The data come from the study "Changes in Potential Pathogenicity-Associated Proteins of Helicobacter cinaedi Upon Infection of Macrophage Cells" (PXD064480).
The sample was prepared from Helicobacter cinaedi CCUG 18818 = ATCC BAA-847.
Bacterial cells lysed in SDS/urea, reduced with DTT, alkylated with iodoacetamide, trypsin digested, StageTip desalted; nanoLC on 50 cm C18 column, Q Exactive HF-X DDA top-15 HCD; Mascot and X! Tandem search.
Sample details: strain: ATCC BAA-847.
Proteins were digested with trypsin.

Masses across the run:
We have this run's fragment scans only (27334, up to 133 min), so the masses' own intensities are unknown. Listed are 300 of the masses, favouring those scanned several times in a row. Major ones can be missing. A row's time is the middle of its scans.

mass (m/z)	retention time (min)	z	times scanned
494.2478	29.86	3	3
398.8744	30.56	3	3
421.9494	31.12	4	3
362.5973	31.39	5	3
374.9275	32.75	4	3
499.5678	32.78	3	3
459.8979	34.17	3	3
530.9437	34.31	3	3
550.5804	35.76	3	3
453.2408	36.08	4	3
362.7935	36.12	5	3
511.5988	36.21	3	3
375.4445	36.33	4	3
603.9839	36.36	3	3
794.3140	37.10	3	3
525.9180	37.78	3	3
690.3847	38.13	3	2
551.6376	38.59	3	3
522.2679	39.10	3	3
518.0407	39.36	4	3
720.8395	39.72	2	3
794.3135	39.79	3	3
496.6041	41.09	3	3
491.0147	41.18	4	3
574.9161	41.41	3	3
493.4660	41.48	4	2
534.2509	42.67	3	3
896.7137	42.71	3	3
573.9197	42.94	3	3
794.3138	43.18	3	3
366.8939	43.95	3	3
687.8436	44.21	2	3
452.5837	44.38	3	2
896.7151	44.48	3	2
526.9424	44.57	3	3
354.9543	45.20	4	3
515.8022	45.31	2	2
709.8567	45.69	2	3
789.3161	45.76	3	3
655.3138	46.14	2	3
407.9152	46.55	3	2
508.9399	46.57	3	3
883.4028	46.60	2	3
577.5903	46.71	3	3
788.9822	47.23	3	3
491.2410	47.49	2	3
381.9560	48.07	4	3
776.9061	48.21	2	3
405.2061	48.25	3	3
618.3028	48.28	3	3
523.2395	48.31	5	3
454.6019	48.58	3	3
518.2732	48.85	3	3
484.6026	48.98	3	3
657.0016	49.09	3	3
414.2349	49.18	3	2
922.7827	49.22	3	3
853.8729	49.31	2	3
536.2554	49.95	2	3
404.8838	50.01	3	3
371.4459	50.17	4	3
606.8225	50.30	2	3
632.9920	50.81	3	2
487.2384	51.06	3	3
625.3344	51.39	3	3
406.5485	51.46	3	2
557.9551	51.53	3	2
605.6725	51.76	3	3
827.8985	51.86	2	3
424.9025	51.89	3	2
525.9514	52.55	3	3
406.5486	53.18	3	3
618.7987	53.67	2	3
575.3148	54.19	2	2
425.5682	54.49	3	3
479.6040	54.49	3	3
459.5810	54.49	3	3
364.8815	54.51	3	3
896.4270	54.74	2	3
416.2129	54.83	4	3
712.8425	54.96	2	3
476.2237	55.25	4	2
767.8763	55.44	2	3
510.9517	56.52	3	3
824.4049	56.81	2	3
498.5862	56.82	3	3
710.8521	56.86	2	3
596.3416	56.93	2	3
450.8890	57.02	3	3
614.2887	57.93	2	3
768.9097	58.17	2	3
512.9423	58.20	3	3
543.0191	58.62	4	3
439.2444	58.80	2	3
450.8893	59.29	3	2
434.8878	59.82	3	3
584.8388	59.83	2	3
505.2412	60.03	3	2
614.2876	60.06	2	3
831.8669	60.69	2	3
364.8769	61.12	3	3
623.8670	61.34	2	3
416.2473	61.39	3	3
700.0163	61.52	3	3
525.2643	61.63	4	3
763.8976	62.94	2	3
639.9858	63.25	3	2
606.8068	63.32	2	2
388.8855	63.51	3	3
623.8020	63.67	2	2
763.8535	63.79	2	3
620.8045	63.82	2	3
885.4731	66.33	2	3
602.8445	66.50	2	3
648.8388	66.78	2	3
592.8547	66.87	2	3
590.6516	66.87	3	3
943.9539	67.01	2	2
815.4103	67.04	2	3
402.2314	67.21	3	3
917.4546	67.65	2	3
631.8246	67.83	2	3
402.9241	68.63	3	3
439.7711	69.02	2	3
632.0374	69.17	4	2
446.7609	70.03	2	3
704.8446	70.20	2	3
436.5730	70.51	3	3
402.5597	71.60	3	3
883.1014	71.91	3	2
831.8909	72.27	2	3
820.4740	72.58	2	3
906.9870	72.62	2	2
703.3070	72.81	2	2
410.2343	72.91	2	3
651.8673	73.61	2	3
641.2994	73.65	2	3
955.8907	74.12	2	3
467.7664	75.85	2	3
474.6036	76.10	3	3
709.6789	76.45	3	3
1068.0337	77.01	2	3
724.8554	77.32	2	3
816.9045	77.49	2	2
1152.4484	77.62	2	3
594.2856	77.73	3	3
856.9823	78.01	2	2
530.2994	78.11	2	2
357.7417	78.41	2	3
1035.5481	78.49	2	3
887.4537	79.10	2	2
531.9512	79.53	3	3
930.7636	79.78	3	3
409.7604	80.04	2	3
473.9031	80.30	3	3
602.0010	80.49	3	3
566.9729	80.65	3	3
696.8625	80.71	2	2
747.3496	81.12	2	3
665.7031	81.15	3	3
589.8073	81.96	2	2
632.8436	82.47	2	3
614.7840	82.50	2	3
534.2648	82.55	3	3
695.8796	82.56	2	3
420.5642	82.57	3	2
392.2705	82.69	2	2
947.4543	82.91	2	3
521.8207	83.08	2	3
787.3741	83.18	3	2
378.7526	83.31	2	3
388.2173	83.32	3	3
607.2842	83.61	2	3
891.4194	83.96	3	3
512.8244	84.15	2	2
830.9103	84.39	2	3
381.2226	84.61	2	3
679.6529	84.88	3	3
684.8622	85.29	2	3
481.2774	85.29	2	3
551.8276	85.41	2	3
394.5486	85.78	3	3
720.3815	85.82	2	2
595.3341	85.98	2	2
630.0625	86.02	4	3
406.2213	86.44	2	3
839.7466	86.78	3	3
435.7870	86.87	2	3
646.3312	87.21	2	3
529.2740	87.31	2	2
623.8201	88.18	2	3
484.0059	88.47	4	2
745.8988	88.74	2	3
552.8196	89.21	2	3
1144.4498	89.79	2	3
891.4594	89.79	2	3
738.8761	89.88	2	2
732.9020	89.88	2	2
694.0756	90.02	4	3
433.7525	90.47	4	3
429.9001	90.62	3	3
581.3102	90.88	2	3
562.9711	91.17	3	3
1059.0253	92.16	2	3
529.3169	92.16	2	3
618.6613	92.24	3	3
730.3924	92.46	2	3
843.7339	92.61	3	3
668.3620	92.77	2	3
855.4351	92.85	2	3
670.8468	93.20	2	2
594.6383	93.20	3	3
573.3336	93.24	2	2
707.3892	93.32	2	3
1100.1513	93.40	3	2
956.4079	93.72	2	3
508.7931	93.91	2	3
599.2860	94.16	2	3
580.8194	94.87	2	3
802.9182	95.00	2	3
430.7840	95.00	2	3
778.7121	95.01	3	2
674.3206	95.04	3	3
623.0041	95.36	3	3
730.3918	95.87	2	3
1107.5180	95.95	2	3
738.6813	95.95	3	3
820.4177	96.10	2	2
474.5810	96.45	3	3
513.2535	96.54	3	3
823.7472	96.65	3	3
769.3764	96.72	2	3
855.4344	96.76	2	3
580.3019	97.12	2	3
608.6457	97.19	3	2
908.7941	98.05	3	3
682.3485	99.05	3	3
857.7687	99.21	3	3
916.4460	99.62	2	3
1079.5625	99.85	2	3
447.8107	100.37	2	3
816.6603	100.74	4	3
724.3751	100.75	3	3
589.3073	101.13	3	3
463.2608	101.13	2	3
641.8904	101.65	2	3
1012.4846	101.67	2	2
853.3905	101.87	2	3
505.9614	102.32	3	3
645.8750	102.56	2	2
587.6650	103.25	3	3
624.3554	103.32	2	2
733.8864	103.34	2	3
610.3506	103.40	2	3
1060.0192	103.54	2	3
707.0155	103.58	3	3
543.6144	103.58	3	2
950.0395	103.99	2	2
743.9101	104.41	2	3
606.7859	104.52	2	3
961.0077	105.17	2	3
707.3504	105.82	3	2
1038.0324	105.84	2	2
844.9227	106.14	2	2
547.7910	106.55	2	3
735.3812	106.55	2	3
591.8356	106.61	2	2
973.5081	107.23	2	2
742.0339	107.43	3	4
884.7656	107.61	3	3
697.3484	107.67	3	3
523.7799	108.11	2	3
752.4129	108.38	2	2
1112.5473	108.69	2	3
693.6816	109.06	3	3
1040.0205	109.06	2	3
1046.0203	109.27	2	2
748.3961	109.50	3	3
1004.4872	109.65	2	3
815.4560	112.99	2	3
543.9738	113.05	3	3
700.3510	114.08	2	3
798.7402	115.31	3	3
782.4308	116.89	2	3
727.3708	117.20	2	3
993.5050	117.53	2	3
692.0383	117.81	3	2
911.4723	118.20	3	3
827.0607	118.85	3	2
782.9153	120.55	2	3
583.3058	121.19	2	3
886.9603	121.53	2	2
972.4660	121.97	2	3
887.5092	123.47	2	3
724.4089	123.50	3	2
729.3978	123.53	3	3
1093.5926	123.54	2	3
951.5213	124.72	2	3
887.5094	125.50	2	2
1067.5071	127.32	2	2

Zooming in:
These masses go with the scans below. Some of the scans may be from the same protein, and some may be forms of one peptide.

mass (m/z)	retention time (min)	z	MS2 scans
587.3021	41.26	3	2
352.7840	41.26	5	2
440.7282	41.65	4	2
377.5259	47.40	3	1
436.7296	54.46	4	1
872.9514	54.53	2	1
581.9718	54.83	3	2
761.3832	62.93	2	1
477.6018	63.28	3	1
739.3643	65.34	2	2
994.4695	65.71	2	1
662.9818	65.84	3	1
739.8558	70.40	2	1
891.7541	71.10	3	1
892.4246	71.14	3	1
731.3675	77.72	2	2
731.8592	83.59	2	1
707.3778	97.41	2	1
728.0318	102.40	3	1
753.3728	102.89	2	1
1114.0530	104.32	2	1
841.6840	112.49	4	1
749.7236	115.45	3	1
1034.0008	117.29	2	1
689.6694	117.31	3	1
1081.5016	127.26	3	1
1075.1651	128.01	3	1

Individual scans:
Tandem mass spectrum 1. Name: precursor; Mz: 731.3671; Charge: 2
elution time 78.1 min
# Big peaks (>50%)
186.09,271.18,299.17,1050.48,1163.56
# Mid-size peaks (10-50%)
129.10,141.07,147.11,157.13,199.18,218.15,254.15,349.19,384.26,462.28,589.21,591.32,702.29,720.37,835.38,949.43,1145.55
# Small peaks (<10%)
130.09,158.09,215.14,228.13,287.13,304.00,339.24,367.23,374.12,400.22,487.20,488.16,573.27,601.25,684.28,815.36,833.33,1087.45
Proposed sequence: GGAILTNDEELMAK
Est. probability: 99%
Fragment annotation:
y1-H2O: 129.10
y1-NH3: 130.09
y1: 147.11
a3: 158.09
b3: 186.09
internal LT: 215.14
y2: 218.15
a4: 271.18
b4: 299.17
y3: 349.19
internal DEE: 374.12
y4: 462.28
internal DEEL: 487.20
internal NDEE: 488.16
y5: 591.32
y7: 835.38
y8: 949.43
y9: 1050.48
y10-H2O: 1145.55
y10: 1163.56

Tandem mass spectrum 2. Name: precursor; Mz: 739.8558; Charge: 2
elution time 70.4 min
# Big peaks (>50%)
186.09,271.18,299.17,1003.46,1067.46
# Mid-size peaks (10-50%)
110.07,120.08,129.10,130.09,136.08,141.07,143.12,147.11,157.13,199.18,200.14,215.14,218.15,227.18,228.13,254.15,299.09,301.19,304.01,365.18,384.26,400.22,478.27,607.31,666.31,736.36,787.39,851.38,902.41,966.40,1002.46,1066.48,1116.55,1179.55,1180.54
Compared with scan 1, the neutral mass is about 16.98 Da heavier. Shared peaks include scan 1's b3, b4, y1 and y2. Shifted by that mass: scan 1's y8 to 966.40, y9 to 1067.46, y10 to 1180.54.
Proposed sequence: GGAILTN[+0.9840]DEELM[+15.9949]AK
Est. probability: 99%
Fragment annotation:
y1-H2O: 129.10
y1-NH3: 130.09
y1: 147.11
b3: 186.09
internal IL-CO: 199.18
y2-H2O: 200.14
internal LT: 215.14
y2: 218.15
internal IL: 227.18
a4: 271.18
b4: 299.17
y3-CH4SO: 301.19
y3: 365.18
y4: 478.27
y5: 607.31
y6: 736.36
y7-CH4SO: 787.39
y7: 851.38
y8-CH4SO: 902.41
y8: 966.40
y9-CH4SO: 1003.46
y9: 1067.46
y10-CH4SO: 1116.55
y10: 1180.54

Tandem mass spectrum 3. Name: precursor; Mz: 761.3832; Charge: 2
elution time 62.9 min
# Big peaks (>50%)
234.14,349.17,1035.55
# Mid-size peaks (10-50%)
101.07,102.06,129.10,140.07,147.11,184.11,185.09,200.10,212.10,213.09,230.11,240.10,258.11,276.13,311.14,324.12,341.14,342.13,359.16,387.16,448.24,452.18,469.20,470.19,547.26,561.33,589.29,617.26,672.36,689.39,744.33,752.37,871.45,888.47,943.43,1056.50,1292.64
Proposed sequence: QTEQFQAQLVDSK
Est. probability: 99%
Fragment annotation:
a1: 101.07
imm. E: 102.06
y1-H2O: 129.10
y1: 147.11
internal QA: 200.10
b2-H2O: 212.10
b2-NH3: 213.09
b2: 230.11
y2: 234.14
internal EQ-H2O: 240.10
internal EQ: 258.11
internal QF: 276.13
b3-H2O: 341.14
b3-NH3: 342.13
y3: 349.17
b3: 359.16
y4: 448.24
b4-H2O: 469.20
b4-NH3: 470.19
y5: 561.33
b5-NH3: 617.26
y6-NH3: 672.36
y6: 689.39
b6-H2O: 744.33
precursor-H2O^2: 752.37
y8-NH3: 871.45
y8: 888.47
b8-H2O: 943.43
y9: 1035.55
b9-H2O: 1056.50
y11: 1292.64

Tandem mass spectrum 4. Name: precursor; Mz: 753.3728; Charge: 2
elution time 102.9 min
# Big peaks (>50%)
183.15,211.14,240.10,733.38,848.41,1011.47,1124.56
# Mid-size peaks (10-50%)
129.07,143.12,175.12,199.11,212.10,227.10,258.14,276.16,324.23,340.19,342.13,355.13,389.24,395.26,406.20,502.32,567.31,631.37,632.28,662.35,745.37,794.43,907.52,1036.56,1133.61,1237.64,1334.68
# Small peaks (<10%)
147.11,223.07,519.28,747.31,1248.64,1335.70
Proposed sequence: EQDPEIYELIEK
Est. probability: 99%
Fragment annotation:
y1: 147.11
b2-H2O: 240.10
y2-H2O: 258.14
y2: 276.16
internal PEI: 340.19
internal DPE: 342.13
b3-H2O: 355.13
y3: 389.24
internal EIY: 406.20
y4: 502.32
internal IYEL: 519.28
y9^2: 567.31
y5: 631.37
internal PEIYEL: 745.37
y6: 794.43
y7: 907.52
y8: 1036.56
y9: 1133.61
y10: 1248.64

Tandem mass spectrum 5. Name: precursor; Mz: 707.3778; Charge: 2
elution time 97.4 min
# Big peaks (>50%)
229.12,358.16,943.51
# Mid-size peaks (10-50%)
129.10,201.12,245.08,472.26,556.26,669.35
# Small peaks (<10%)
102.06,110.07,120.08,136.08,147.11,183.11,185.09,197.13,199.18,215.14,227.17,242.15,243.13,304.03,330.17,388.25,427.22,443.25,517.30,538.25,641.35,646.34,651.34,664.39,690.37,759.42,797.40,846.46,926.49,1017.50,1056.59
Proposed sequence: LDEIPSIEELQK
Est. probability: 99%
Fragment annotation:
imm. E: 102.06
y1-H2O: 129.10
y1: 147.11
internal PS: 185.09
a2: 201.12
internal EI-CO: 215.14
b2: 229.12
internal LQ: 242.15
internal EI: 243.13
internal DE: 245.08
a3: 330.17
b3: 358.16
y3: 388.25
internal EIPS: 427.22
y8^2: 472.26
y4: 517.30
internal PSIEE: 556.26
y5: 646.34
internal PSIEEL: 669.35
y6: 759.42
y7: 846.46
y8-NH3: 926.49
y8: 943.51
y9: 1056.59

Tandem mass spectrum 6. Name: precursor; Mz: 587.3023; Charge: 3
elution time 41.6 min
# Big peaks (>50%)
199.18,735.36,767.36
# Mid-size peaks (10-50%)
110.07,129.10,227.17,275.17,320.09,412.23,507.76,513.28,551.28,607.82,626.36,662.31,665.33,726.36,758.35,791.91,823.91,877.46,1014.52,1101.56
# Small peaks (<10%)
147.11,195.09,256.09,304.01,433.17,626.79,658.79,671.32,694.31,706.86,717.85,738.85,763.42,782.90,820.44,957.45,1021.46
Proposed sequence: ILGM[+15.9949]DLSHGGHLTHGAK
Est. probability: 99%
Fragment annotation:
imm. H: 110.07
y1-H2O: 129.10
y1: 147.11
internal HG: 195.09
a2: 199.18
b2: 227.17
y3: 275.17
internal GM[+15.9949]D: 320.09
y4: 412.23
internal LGM[+15.9949]D: 433.17
y10^2: 507.76
y5: 513.28
y11^2: 551.28
y12^2: 607.82
y6: 626.36
y13^2: 665.33
y15-CH4SO^2: 735.36
y14^2: 738.85
y15-H2O^2: 758.35
y7: 763.42
y15^2: 767.36
y16-CH4SO^2: 791.91
y8: 820.44
y16^2: 823.91
y9: 877.46
y10: 1014.52
y11: 1101.56

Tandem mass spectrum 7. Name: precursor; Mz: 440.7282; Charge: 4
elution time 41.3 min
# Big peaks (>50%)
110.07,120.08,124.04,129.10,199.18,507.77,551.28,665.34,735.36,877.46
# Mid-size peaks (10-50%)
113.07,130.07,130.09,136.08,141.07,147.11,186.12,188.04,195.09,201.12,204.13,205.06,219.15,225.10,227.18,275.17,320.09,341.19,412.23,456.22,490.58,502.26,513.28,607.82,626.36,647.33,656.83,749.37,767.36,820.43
Same neutral mass as scan 6, at another charge and at about the same time. The peaks in common include that scan's y5, y6, y9, y10^2, y11^2, y12^2, y13^2 and y15^2.
Proposed sequence: ILGM[+15.9949]DLSHGGHLTHGAK
Est. probability: 99%
Fragment annotation:
imm. H: 110.07
y1-H2O: 129.10
y1-NH3: 130.09
y1: 147.11
internal HG: 195.09
a2: 199.18
y2-NH3: 201.12
internal GM[+15.9949]: 205.06
internal SH: 225.10
b2: 227.18
y3: 275.17
internal GM[+15.9949]D: 320.09
y4: 412.23
y10^2: 507.77
y5: 513.28
y11^2: 551.28
y12^2: 607.82
y6: 626.36
y13-NH3^2: 656.83
y13^2: 665.34
y15-CH4SO^2: 735.36
y15^2: 767.36
y9: 877.46

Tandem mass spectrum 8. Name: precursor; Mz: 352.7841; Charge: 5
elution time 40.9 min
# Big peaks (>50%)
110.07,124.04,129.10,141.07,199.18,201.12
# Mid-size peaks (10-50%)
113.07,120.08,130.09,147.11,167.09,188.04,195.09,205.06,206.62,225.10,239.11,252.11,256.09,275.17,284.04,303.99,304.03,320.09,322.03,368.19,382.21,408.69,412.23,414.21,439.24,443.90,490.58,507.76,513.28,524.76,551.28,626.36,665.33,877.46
The same neutral mass as scan 7, in a different charge state and at about the same time. Recurring here: that scan's y3, y4, y5, y6, y9, y10^2, y11^2 and y13^2.
Proposed sequence: ILGM[+15.9949]DLSHGGHLTHGAK
Est. probability: 99%
Fragment annotation:
imm. H: 110.07
y1-H2O: 129.10
y1-NH3: 130.09
y1: 147.11
internal HG-CO: 167.09
internal HG: 195.09
a2: 199.18
y2-NH3: 201.12
internal GM[+15.9949]: 205.06
y4^2: 206.62
internal SH: 225.10
internal TH: 239.11
internal HGG: 252.11
y3: 275.17
internal GM[+15.9949]D: 320.09
y7^2: 382.21
y4: 412.23
y9^2: 439.24
y13^3: 443.90
y10^2: 507.76
y5: 513.28
y11^2: 551.28
y6: 626.36
y13^2: 665.33
y9: 877.46

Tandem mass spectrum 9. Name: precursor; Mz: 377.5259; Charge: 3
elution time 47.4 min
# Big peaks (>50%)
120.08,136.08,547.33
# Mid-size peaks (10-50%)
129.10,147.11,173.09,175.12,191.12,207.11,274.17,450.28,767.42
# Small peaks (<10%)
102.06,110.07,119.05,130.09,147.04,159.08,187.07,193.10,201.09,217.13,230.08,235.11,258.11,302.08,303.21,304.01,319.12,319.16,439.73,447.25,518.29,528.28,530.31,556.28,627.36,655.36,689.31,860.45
Proposed sequence: YAEGYPFKR
Est. probability: 99%
Fragment annotation:
imm. E: 102.06
imm. F: 120.08
imm. Y: 136.08
internal EG-CO: 159.08
internal AE-CO: 173.09
y1: 175.12
internal EG: 187.07
internal AE: 201.09
a2: 207.11
y3-NH3^2: 217.13
b2: 235.11
internal AEG: 258.11
y4^2: 274.17
y2: 303.21
y7-H2O^2: 439.73
y3: 450.28
y4-NH3: 530.31
y4: 547.33
y6: 767.42

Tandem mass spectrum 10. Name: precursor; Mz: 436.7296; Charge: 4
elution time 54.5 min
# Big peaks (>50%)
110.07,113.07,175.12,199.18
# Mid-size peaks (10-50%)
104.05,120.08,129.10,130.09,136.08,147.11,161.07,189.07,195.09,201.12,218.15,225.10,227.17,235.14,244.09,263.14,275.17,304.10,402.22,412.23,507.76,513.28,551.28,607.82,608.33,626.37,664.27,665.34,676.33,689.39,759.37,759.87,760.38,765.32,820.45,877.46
Against scan 7, the neutral mass is about 15.99 Da lighter. The peaks in common include scan 7's y4, y5, y6, y9, y10^2, y11^2, y12^2 and y13^2. Moved by the same mass, divided by the ion's charge: that scan's y15^2 to 759.37.
Proposed sequence: ILGMDLSHGGHLTHGAK
Est. probability: 99%
Fragment annotation:
imm. M: 104.05
imm. H: 110.07
y1-H2O: 129.10
y1-NH3: 130.09
y1: 147.11
internal GM-CO: 161.07
internal GM: 189.07
internal HG: 195.09
a2: 199.18
y2-NH3: 201.12
y2: 218.15
internal SH: 225.10
b2: 227.17
y3: 275.17
internal GMD: 304.10
y8-NH3^2: 402.22
y4: 412.23
y10^2: 507.76
y5: 513.28
y11^2: 551.28
y12^2: 607.82
y6: 626.37
y13^2: 665.34
y15^2: 759.37
y15^2 M+1: 759.87
y8: 820.45
y9: 877.46

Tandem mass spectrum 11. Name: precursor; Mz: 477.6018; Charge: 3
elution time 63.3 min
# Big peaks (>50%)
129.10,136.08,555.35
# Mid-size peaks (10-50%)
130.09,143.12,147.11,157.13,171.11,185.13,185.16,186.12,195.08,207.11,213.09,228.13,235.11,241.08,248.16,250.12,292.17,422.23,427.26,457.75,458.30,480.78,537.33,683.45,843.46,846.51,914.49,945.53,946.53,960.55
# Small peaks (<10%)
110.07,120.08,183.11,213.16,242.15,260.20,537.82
Proposed sequence: EEVLNYKPPITK
Est. probability: 99%
Fragment annotation:
y1-H2O: 129.10
y1-NH3: 130.09
imm. Y: 136.08
y1: 147.11
internal VL-CO: 185.16
internal VL: 213.16
internal LN: 228.13
b2-H2O: 241.08
y2: 248.16
internal YK: 292.17
y4: 458.30
y8^2: 480.78
y9^2: 537.33
y5: 555.35
y6: 683.45
y7: 846.51
y8: 960.55

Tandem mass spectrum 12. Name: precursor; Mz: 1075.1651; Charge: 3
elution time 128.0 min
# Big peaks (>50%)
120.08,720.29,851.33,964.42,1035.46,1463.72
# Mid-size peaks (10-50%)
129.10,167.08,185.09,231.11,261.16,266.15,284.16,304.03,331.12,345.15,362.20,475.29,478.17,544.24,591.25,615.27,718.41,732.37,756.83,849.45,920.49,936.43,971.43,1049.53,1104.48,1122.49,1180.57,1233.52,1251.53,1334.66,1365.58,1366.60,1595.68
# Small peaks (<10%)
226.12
Proposed sequence: [-17.0265]-QNDHLEMIASENFTFPSVMEAMGSVLTNK
Est. probability: 99%
Fragment annotation:
imm. F: 120.08
y1-H2O: 129.10
internal PS-H2O: 167.08
internal PS: 185.09
y2: 261.16
internal PSV-H2O: 266.15
internal PSV: 284.16
internal SEN: 331.12
y3: 362.20
y4: 475.29
b4: 478.17
b5: 591.25
y7: 718.41
b6: 720.29
y14^2: 732.37
b13^2: 756.83
y8: 849.45
b7: 851.33
y9: 920.49
a8: 936.43
b8: 964.42
b9: 1035.46
y10: 1049.53
b10-H2O: 1104.48
b10: 1122.49
y11: 1180.57
b11-H2O: 1233.52
b11: 1251.53
b12: 1365.58
b25-NH3^2: 1366.60
y14: 1463.72
b14-H2O: 1595.68

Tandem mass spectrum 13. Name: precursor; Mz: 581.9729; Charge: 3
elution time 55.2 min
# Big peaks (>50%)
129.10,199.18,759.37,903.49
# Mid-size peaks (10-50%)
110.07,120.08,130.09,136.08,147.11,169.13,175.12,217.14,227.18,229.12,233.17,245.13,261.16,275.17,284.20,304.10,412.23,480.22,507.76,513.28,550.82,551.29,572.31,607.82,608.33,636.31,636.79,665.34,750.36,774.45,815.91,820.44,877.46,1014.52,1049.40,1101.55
The same neutral mass as scan 10, at another charge. Recurring here: that scan's y5, y8, y9, y10^2, y11^2, y12^2, y13^2 and y15^2.
Proposed sequence: ILGMDLSHGGHLTHGAK
Est. probability: 99%
Fragment annotation:
imm. H: 110.07
y1-H2O: 129.10
y1-NH3: 130.09
y1: 147.11
a2: 199.18
b2: 227.18
internal DL: 229.12
y3: 275.17
b3: 284.20
internal GMD: 304.10
y4: 412.23
y10^2: 507.76
y5: 513.28
y11^2: 551.29
y12^2: 607.82
y13^2: 665.34
y15-H2O^2: 750.36
y15^2: 759.37
y16^2: 815.91
y8: 820.44
y9: 877.46
y10: 1014.52
y11: 1101.55

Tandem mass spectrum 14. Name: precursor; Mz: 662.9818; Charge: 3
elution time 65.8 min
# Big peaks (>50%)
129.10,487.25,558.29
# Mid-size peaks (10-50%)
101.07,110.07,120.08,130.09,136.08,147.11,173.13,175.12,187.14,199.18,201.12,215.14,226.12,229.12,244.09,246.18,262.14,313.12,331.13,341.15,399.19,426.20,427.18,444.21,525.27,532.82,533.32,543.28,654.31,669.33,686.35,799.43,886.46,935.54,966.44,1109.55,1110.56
Proposed sequence: QDSIVEQDGESLQAPQDK
Est. probability: 99%
Fragment annotation:
a1: 101.07
y1-H2O: 129.10
y1-NH3: 130.09
y1: 147.11
internal SI-CO: 173.13
internal SI: 201.12
internal PQ: 226.12
internal VE: 229.12
b2: 244.09
y2: 262.14
b3-H2O: 313.12
b3: 331.13
internal PQD: 341.15
b4-H2O: 426.20
b4-NH3: 427.18
b4: 444.21
y4: 487.25
b5-H2O: 525.27
b5: 543.28
y5: 558.29
b6-H2O: 654.31
y6-NH3: 669.33
y6: 686.35
y7: 799.43
y8: 886.46

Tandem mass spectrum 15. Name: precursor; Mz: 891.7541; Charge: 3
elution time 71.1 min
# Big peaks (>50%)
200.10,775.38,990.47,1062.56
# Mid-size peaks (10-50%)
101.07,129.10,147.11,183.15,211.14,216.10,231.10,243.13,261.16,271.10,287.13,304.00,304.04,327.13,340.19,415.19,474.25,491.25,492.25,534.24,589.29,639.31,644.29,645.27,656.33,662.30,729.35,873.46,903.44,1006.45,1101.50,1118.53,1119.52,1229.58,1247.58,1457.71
Proposed sequence: AQNTQLEESQSPLEQSQIQEEEK
Est. probability: 99%
Fragment annotation:
imm. Q: 101.07
y1-H2O: 129.10
y1: 147.11
internal PL-CO: 183.15
b2: 200.10
internal PL: 211.14
internal NT: 216.10
internal LE: 243.13
internal PLE: 340.19
b4: 415.19
y4: 534.24
b6-NH3: 639.31
y5-H2O: 644.29
y5-NH3: 645.27
b6: 656.33
y5: 662.30
y12^2: 729.35
y6: 775.38
y7: 903.44
y8: 990.47
y9-NH3: 1101.50
y9: 1118.53
y10-H2O: 1229.58
y10: 1247.58
y12: 1457.71

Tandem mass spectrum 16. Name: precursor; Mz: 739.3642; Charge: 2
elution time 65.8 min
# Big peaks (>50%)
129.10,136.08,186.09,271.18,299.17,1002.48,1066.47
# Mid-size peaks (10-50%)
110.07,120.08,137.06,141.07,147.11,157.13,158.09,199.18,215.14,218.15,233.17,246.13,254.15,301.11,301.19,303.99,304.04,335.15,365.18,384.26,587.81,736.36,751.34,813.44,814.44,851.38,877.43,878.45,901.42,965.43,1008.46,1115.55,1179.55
Against scan 2, the neutral mass is about 0.98 Da lighter. Shared peaks include that scan's b3, b4, y1, y2, y3, y6 and y7. Shifted by that mass: scan 2's y8 to 965.43, y9 to 1066.47, y10 to 1179.55.
Proposed sequence: GGAILTNDEELM[+15.9949]AK
Est. probability: 99%
Fragment annotation:
y1-H2O: 129.10
y1: 147.11
a3: 158.09
b3: 186.09
y2: 218.15
a4: 271.18
b4: 299.17
y3-CH4SO: 301.19
y3: 365.18
y6: 736.36
y7: 851.38
y8-CH4SO: 901.42
y8: 965.43
y9-CH4SO: 1002.48
y9: 1066.47
y10: 1179.55

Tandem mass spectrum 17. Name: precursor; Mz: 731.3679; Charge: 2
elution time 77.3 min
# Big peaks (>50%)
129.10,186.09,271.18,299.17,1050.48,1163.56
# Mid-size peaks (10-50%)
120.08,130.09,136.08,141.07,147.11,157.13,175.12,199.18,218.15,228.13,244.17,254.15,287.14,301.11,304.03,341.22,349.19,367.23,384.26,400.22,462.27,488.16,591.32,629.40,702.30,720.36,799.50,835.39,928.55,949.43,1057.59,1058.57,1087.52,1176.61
Same precursor as scan 1. The peaks in common include that scan's y2, y3, y4, y5, y7, y8, y9 and y10.
Proposed sequence: GGAILTNDEELMAK
Est. probability: 99%
Fragment annotation:
y1-H2O: 129.10
y1-NH3: 130.09
y1: 147.11
b3: 186.09
y2: 218.15
a4: 271.18
b4: 299.17
y3: 349.19
y4: 462.27
internal NDEE: 488.16
y5: 591.32
y6: 720.36
y7: 835.39
y8: 949.43
y9: 1050.48
y10: 1163.56

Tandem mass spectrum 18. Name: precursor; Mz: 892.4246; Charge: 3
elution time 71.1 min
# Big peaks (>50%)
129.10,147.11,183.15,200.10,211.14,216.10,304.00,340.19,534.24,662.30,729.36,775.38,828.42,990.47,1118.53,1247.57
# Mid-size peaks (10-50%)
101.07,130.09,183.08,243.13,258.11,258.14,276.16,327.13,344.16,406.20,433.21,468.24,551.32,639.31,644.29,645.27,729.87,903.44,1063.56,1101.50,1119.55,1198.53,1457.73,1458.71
Proposed sequence: AQNTQLEESQSPLEQSQIQEEEK picked at isotope +2
Est. probability: 99%
Fragment annotation:
imm. Q: 101.07
y1-H2O: 129.10
y1-NH3: 130.09
y1: 147.11
b2-NH3: 183.08
internal PL-CO: 183.15
b2: 200.10
internal PL: 211.14
internal NT: 216.10
internal LE: 243.13
internal EQ: 258.11
y2-H2O: 258.14
y2: 276.16
internal PLE: 340.19
internal QNT: 344.16
internal PLEQ: 468.24
y4: 534.24
b6-NH3: 639.31
y5-H2O: 644.29
y5-NH3: 645.27
y5: 662.30
y12^2: 729.36
y6: 775.38
y7: 903.44
y8: 990.47
y9-NH3: 1101.50
y9: 1118.53
b11-H2O: 1198.53
y10: 1247.57
y12: 1457.73

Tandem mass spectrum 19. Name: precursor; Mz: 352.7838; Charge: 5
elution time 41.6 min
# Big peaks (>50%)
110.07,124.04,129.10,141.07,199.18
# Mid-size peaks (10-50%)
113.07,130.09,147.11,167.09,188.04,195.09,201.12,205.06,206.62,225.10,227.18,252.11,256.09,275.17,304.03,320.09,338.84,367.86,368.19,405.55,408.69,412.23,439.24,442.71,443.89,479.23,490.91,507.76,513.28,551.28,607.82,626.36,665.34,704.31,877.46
Same neutral mass as scan 7, in a different charge state and at about the same time. Shared peaks include scan 7's y4, y5, y6, y9, y10^2, y11^2, y12^2 and y13^2.
Proposed sequence: ILGM[+15.9949]DLSHGGHLTHGAK
Est. probability: 99%
Fragment annotation:
imm. H: 110.07
y1-H2O: 129.10
y1-NH3: 130.09
y1: 147.11
internal HG-CO: 167.09
internal HG: 195.09
a2: 199.18
y2-NH3: 201.12
internal GM[+15.9949]: 205.06
y4^2: 206.62
internal SH: 225.10
b2: 227.18
internal HGG: 252.11
y3: 275.17
internal GM[+15.9949]D: 320.09
y10^3: 338.84
y11^3: 367.86
y12^3: 405.55
y4: 412.23
y9^2: 439.24
y13^3: 443.89
y10^2: 507.76
y5: 513.28
y11^2: 551.28
y12^2: 607.82
y6: 626.36
y13^2: 665.34
y9: 877.46

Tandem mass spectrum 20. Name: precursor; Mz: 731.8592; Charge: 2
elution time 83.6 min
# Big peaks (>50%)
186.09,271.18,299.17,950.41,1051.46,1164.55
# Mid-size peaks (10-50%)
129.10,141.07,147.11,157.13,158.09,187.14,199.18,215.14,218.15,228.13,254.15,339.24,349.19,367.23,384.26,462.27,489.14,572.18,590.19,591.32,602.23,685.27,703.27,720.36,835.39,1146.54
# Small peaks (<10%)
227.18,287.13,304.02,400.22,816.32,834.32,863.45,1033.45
Relative to scan 17, the neutral mass is about 0.98 Da heavier. The peaks in common include that scan's b4, y1, y2, y3, y4, y5, y6 and y7. Shifted by that mass: that scan's y8 to 950.41, y9 to 1051.46, y10 to 1164.55.
Proposed sequence: GGAILTN[+0.9840]DEELMAK
Est. probability: 99%
Fragment annotation:
y1-H2O: 129.10
y1: 147.11
a3: 158.09
b3: 186.09
internal LT-CO: 187.14
internal IL-CO: 199.18
internal LT: 215.14
y2: 218.15
internal IL: 227.18
a4: 271.18
b4: 299.17
y3: 349.19
y4: 462.27
internal N[+0.9840]DEE: 489.14
y5: 591.32
y6: 720.36
y7: 835.39
y8: 950.41
y9-H2O: 1033.45
y9: 1051.46
y10-H2O: 1146.54
y10: 1164.55

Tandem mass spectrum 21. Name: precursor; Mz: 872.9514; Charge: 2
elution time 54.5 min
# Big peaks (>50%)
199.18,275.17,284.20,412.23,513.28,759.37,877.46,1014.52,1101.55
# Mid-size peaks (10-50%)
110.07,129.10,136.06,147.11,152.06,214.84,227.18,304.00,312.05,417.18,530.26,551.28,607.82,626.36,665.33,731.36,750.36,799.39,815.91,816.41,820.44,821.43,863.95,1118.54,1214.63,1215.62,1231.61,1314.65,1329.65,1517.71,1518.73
Proposed sequence: ILGMDLSHGGHLTHGAK picked at isotope +1
Est. probability: 99%
Fragment annotation:
imm. H: 110.07
y1-H2O: 129.10
y1: 147.11
a2: 199.18
b2: 227.18
y3: 275.17
b3: 284.20
y4: 412.23
internal LGMD: 417.18
y5: 513.28
b5: 530.26
y11^2: 551.28
y12^2: 607.82
y6: 626.36
y13^2: 665.33
y15-H2O^2: 750.36
y15^2: 759.37
b16^2: 799.39
y16^2: 815.91
y16^2 M+1: 816.41
y8: 820.44
precursor-NH3^2: 863.95
y9: 877.46
y10: 1014.52
y11: 1101.55
b11: 1118.54
y12: 1214.63
b12: 1231.61
b13-H2O: 1314.65
y13: 1329.65
y15: 1517.71

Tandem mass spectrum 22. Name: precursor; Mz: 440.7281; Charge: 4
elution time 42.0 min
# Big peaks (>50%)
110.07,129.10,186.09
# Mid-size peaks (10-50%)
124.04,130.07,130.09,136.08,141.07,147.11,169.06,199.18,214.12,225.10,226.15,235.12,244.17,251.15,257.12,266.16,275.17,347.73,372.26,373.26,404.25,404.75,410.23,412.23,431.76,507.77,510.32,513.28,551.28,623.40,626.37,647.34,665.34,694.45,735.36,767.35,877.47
The same precursor as scan 7. Recurring here: that scan's y3, y4, y5, y6, y9, y10^2, y11^2 and y13^2.
Proposed sequence: ILGM[+15.9949]DLSHGGHLTHGAK
Est. probability: 99%
Fragment annotation:
imm. H: 110.07
y1-H2O: 129.10
y1-NH3: 130.09
y1: 147.11
a2: 199.18
y3: 275.17
y4: 412.23
y10^2: 507.77
y5: 513.28
y11^2: 551.28
y6: 626.37
y13^2: 665.34
y9: 877.47

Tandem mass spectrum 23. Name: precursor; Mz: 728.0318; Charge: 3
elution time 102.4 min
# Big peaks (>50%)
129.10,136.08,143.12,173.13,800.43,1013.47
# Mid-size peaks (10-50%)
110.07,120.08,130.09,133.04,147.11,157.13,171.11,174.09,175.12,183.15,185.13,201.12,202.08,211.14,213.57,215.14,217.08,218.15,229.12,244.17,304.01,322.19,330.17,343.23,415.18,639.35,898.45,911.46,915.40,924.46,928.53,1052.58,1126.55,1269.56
Proposed sequence: NSLEDSQNEINVMHITLPK
Est. probability: 60%
Alternative assignments: other - 40%
Fragment annotation:
imm. H: 110.07
y1-H2O: 129.10
y1-NH3: 130.09
y1: 147.11
a2: 174.09
b2: 202.08
y2: 244.17
y11-NH3^2: 639.35
y9: 1052.58

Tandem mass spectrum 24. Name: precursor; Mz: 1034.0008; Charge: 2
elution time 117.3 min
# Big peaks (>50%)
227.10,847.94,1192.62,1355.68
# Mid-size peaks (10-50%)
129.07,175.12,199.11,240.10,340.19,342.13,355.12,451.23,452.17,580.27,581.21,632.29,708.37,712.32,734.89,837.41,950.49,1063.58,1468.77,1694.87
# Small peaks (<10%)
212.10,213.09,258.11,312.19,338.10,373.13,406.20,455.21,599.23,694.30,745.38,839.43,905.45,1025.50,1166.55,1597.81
Against scan 4, the neutral mass is about 561.26 Da heavier. Moved by the same mass: that scan's y1 to 708.37 (y5 here), y2 to 837.41 (y6 here), y3 to 950.49 (y7 here), y4 to 1063.58 (y8 here), y5 to 1192.62 (y9 here).
Proposed sequence: EQDPEIYELIEKEFER
Est. probability: 99%
Fragment annotation:
y1: 175.12
internal PE-CO: 199.11
internal DP: 213.09
internal PE: 227.10
b2-H2O: 240.10
b2: 258.11
internal PEI: 340.19
internal DPE: 342.13
b3-H2O: 355.12
b3: 373.13
internal EIY: 406.20
y3: 451.23
b4-H2O: 452.17
internal DPEI: 455.21
y4: 580.27
b5: 599.23
internal PEIYE: 632.29
b6-H2O: 694.30
y5: 708.37
b6: 712.32
y11^2: 734.89
internal PEIYEL: 745.38
y6: 837.41
y13-NH3^2: 839.43
y13^2: 847.94
y14^2: 905.45
y7: 950.49
y8: 1063.58
y9: 1192.62
y10: 1355.68
y11: 1468.77
y12: 1597.81
y13: 1694.87

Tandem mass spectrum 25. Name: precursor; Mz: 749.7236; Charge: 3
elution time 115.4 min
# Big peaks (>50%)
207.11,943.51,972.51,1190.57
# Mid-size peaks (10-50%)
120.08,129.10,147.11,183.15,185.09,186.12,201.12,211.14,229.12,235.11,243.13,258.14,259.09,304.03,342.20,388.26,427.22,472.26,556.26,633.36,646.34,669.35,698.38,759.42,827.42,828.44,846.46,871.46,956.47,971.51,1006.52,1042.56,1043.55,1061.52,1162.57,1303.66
Proposed sequence: SFEEALRLDEIPSIEELQK picked at isotope +1
Est. probability: 99%
Fragment annotation:
imm. F: 120.08
y1-H2O: 129.10
y1: 147.11
internal IP-CO: 183.15
internal PS: 185.09
internal SI: 201.12
a2: 207.11
internal IP: 211.14
internal LD: 229.12
b2: 235.11
internal EI: 243.13
y2-NH3: 258.14
internal EE: 259.09
y3: 388.26
internal EIPS: 427.22
y8^2: 472.26
internal PSIEE: 556.26
y5: 646.34
internal PSIEEL: 669.35
y6: 759.42
y7-H2O: 828.44
y7: 846.46
y8: 943.51
y17^2: 1006.52
b9: 1061.52
a10: 1162.57
b10: 1190.57
b11: 1303.66

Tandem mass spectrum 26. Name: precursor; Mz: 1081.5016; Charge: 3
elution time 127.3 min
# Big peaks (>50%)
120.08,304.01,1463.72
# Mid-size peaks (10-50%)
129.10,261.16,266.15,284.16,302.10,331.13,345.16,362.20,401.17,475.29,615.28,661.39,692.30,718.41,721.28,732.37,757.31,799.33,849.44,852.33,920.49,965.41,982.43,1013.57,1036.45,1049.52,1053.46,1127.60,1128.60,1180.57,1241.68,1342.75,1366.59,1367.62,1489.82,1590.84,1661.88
Proposed sequence: QN[+0.9840]DHLEMIASENFTFPSVMEAMGSVLTNK picked at isotope +1
Est. probability: 90%
Fragment annotation:
imm. F: 120.08
y1-H2O: 129.10
y2: 261.16
internal PSV-H2O: 266.15
internal PSV: 284.16
a3: 331.13
y3: 362.20
y4: 475.29
y6: 661.39
b12^2: 692.30
y7: 718.41
b6-NH3: 721.28
y14^2: 732.37
b13-NH3^2: 757.31
y8: 849.44
b7-NH3: 852.33
y9: 920.49
b8-NH3: 965.41
b8: 982.43
b9-NH3: 1036.45
y10: 1049.52
b9: 1053.46
y11: 1180.57
y14: 1463.72

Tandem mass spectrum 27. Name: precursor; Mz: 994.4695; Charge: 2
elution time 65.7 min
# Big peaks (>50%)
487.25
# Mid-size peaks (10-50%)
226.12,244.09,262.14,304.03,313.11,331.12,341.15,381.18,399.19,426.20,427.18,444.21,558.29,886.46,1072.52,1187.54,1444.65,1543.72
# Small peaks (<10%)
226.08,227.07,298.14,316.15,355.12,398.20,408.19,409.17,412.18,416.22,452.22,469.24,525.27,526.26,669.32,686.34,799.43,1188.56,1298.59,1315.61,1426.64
Proposed sequence: QDSIVEQDGESLQAPQDK picked at isotope +1
Est. probability: 99%
Fragment annotation:
b2-H2O: 226.08
internal PQ: 226.12
b2-NH3: 227.07
b2: 244.09
y2: 262.14
internal DSI-H2O: 298.14
b3-H2O: 313.11
internal DSI: 316.15
b3: 331.12
internal PQD: 341.15
internal APQD: 412.18
a4: 416.22
b4-H2O: 426.20
b4-NH3: 427.18
b4: 444.21
y4-H2O: 469.24
y4: 487.25
b5-H2O: 525.27
b5-NH3: 526.26
y5: 558.29
y6-NH3: 669.32
y6: 686.34
y7: 799.43
y8: 886.46
y10: 1072.52
y11: 1187.54
y12-NH3: 1298.59
y12: 1315.61
y13-H2O: 1426.64
y13: 1444.65
y14: 1543.72

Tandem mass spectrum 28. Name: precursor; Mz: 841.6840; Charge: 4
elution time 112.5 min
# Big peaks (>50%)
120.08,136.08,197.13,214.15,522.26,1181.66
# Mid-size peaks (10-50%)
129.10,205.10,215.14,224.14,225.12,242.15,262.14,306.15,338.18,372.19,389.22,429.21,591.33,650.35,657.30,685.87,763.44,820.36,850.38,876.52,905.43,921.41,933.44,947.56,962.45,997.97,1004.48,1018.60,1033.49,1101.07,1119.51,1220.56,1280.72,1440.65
Proposed sequence: QLFGASFANVQPHSGSQANAAVYAALLKPYDK
Est. probability: 90%
Fragment annotation:
imm. F: 120.08
y1-H2O: 129.10
imm. Y: 136.08
internal FG: 205.10
a2: 214.15
b2-H2O: 224.14
b2-NH3: 225.12
b2: 242.15
y2: 262.14
internal ASF: 306.15
b3-NH3: 372.19
b3: 389.22
b4-NH3: 429.21
y4: 522.26
y10^2: 591.33
y5: 650.35
y6: 763.44
y7: 876.52
b18-H2O^2: 905.43
y8: 947.56
b19-H2O^2: 962.45
b20-H2O^2: 997.97
y9: 1018.60
b21-H2O^2: 1033.49
y21^2: 1101.07
y10: 1181.66
y11: 1280.72

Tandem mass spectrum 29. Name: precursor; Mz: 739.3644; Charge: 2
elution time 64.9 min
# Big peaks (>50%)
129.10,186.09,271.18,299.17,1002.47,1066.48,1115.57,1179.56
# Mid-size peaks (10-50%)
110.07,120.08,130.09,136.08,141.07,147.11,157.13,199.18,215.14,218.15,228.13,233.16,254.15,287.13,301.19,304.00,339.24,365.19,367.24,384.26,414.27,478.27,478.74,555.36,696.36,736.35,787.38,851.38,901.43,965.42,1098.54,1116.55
Same precursor as scan 16. Recurring here: scan 16's y1, y2, y3, y6, y7, y8, y9 and y10.
Proposed sequence: GGAILTNDEELM[+15.9949]AK
Est. probability: 99%
Fragment annotation:
y1-H2O: 129.10
y1-NH3: 130.09
y1: 147.11
b3: 186.09
internal LT: 215.14
y2: 218.15
a4: 271.18
b4: 299.17
y3-CH4SO: 301.19
y3: 365.19
y4-CH4SO: 414.27
y4: 478.27
y6: 736.35
y7-CH4SO: 787.38
y7: 851.38
y8-CH4SO: 901.43
y8: 965.42
y9-CH4SO: 1002.47
y9: 1066.48
y10: 1179.56

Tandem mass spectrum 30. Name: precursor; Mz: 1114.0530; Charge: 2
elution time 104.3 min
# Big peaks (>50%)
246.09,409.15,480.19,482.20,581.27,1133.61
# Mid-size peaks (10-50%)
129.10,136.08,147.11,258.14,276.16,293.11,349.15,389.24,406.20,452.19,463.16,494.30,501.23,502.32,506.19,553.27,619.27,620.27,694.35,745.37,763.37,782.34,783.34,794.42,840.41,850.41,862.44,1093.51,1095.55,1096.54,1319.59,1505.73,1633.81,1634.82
Proposed sequence: MNYAIKEQDPEIYELIEK picked at isotope +1
Est. probability: 99%
Fragment annotation:
y1-H2O: 129.10
imm. Y: 136.08
y1: 147.11
b2: 246.09
y2-H2O: 258.14
y2: 276.16
internal YE: 293.11
internal NYA: 349.15
y3: 389.24
internal EIY: 406.20
b3: 409.15
a4: 452.19
b4-NH3: 463.16
b4: 480.19
internal KEQD: 501.23
y4: 502.32
internal PEIYEL: 745.37
y6: 794.42
b7: 850.41
b9: 1093.51
y9: 1133.61
b11: 1319.59
y12: 1505.73
y13: 1633.81
y13 M+1: 1634.82

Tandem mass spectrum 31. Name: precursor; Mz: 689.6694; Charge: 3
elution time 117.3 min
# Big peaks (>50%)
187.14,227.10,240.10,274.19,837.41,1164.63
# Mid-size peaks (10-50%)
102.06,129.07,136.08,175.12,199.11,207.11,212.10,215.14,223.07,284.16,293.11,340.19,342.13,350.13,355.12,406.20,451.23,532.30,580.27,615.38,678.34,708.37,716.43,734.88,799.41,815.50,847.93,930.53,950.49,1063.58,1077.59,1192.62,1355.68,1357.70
The same neutral mass as scan 24, at another charge and at about the same time. Recurring here: scan 24's y5, y6, y7, y8, y9, y10, y11^2 and y13^2.
Proposed sequence: EQDPEIYELIEKEFER
Est. probability: 99%
Fragment annotation:
a1: 102.06
imm. Y: 136.08
y1: 175.12
internal PE-CO: 199.11
internal PE: 227.10
b2-H2O: 240.10
internal YE: 293.11
internal PEI: 340.19
internal DPE: 342.13
b3-H2O: 355.12
internal EIY: 406.20
y3: 451.23
y4: 580.27
y10^2: 678.34
y5: 708.37
y11^2: 734.88
y12^2: 799.41
y6: 837.41
y13^2: 847.93
y7: 950.49
y8: 1063.58
y9: 1192.62
y10: 1355.68
Likely interfering peptide: TLSFDVTILDVR, charge 2, m/z 689.88; its peaks: b2 215.14, y2 274.19, y5 615.38, y6 716.43, y7 815.50, y8 930.53, y9 1077.59, y10 1164.63

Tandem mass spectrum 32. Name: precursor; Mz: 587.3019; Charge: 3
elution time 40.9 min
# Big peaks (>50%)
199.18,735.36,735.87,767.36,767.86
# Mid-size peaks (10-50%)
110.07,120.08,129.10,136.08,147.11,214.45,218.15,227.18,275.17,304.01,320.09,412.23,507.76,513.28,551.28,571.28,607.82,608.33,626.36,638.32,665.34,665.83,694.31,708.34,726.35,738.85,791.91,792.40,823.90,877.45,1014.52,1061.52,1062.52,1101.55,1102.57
The same neutral mass as scan 7, at another charge and at about the same time. Recurring here: scan 7's y5, y6, y9, y10^2, y11^2, y12^2, y13^2 and y15^2.
Proposed sequence: ILGM[+15.9949]DLSHGGHLTHGAK
Est. probability: 99%
Fragment annotation:
imm. H: 110.07
y1-H2O: 129.10
y1: 147.11
a2: 199.18
y2: 218.15
b2: 227.18
y3: 275.17
internal GM[+15.9949]D: 320.09
y4: 412.23
y10^2: 507.76
y5: 513.28
y11^2: 551.28
y12^2: 607.82
y12^2 M+1: 608.33
y6: 626.36
y13^2: 665.34
b13-H2O^2: 665.83
y15-CH4SO^2: 735.36
y15-CH4SO^2 M+1: 735.87
y14^2: 738.85
y15^2: 767.36
y15^2 M+1: 767.86
y16-CH4SO^2: 791.91
y16-CH4SO^2 M+1: 792.40
y16^2: 823.90
y9: 877.45
y10: 1014.52
y11: 1101.55

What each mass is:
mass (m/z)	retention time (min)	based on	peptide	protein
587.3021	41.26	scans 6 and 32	ILGM[+15.9949]DLSHGGHLTHGAK	glyA
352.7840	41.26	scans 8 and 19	ILGM[+15.9949]DLSHGGHLTHGAK	glyA
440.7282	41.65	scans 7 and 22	ILGM[+15.9949]DLSHGGHLTHGAK	glyA
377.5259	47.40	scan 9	YAEGYPFKR	glyA
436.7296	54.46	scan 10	ILGMDLSHGGHLTHGAK	glyA
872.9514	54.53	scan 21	ILGMDLSHGGHLTHGAK picked at isotope +1	glyA
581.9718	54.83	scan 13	ILGMDLSHGGHLTHGAK	glyA
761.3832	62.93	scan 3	QTEQFQAQLVDSK	Flagellar hook-length control protein-like C-terminal domain-containing protein (A0AAI8MK38)
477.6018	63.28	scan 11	EEVLNYKPPITK	Flagellar hook-length control protein-like C-terminal domain-containing protein (A0AAI8MK38)
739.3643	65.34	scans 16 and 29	GGAILTNDEELM[+15.9949]AK	glyA
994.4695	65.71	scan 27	QDSIVEQDGESLQAPQDK picked at isotope +1	Flagellar hook-length control protein-like C-terminal domain-containing protein (A0AAI8MK38)
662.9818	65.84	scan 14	QDSIVEQDGESLQAPQDK	Flagellar hook-length control protein-like C-terminal domain-containing protein (A0AAI8MK38)
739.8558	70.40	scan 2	GGAILTN[+0.9840]DEELM[+15.9949]AK	glyA
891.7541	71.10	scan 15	AQNTQLEESQSPLEQSQIQEEEK	Flagellar hook-length control protein-like C-terminal domain-containing protein (A0AAI8MK38)
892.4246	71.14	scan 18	AQNTQLEESQSPLEQSQIQEEEK picked at isotope +2	Flagellar hook-length control protein-like C-terminal domain-containing protein (A0AAI8MK38)
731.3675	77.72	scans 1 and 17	GGAILTNDEELMAK	glyA
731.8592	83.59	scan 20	GGAILTN[+0.9840]DEELMAK	glyA
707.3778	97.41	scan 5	LDEIPSIEELQK	Flagellar hook-length control protein-like C-terminal domain-containing protein (A0AAI8MK38)
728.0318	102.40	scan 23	NSLEDSQNEINVMHITLPK (uncertain)	Flagellar hook-length control protein-like C-terminal domain-containing protein (A0AAI8MK38), if the peptide is right
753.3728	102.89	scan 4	EQDPEIYELIEK	glyA
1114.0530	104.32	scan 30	MNYAIKEQDPEIYELIEK picked at isotope +1	glyA
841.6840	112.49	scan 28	QLFGASFANVQPHSGSQANAAVYAALLKPYDK	glyA
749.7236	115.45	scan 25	SFEEALRLDEIPSIEELQK picked at isotope +1	Flagellar hook-length control protein-like C-terminal domain-containing protein (A0AAI8MK38)
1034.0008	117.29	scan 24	EQDPEIYELIEKEFER	glyA
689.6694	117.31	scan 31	EQDPEIYELIEKEFER	glyA
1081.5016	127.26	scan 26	QN[+0.9840]DHLEMIASENFTFPSVMEAMGSVLTNK picked at isotope +1	glyA
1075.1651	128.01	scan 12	[-17.0265]-QNDHLEMIASENFTFPSVMEAMGSVLTNK	glyA

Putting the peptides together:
- Scans 1, 2, 4, 6, 7, 8, 9, 10, 12, 13, 16, 17, 19, 20, 21, 22, 24, 26, 28, 29, 30, 31 and 32: 8 peptides of Serine hydroxymethyltransferase (glyA, A0ABN0BBL3). These scans cover residues 1-60, 81-129 and 233-246 of its 416 residues.
- Scans 3, 5, 11, 14, 15, 18, 25 and 27: 6 peptides of Flagellar hook-length control protein-like C-terminal domain-containing protein (HCBAA847_1767, A0AAI8MK38). These scans cover residues 27-44, 100-112, 118-136, 203-225 and 293-304 of its 414 residues. Scan 23 may belong here too.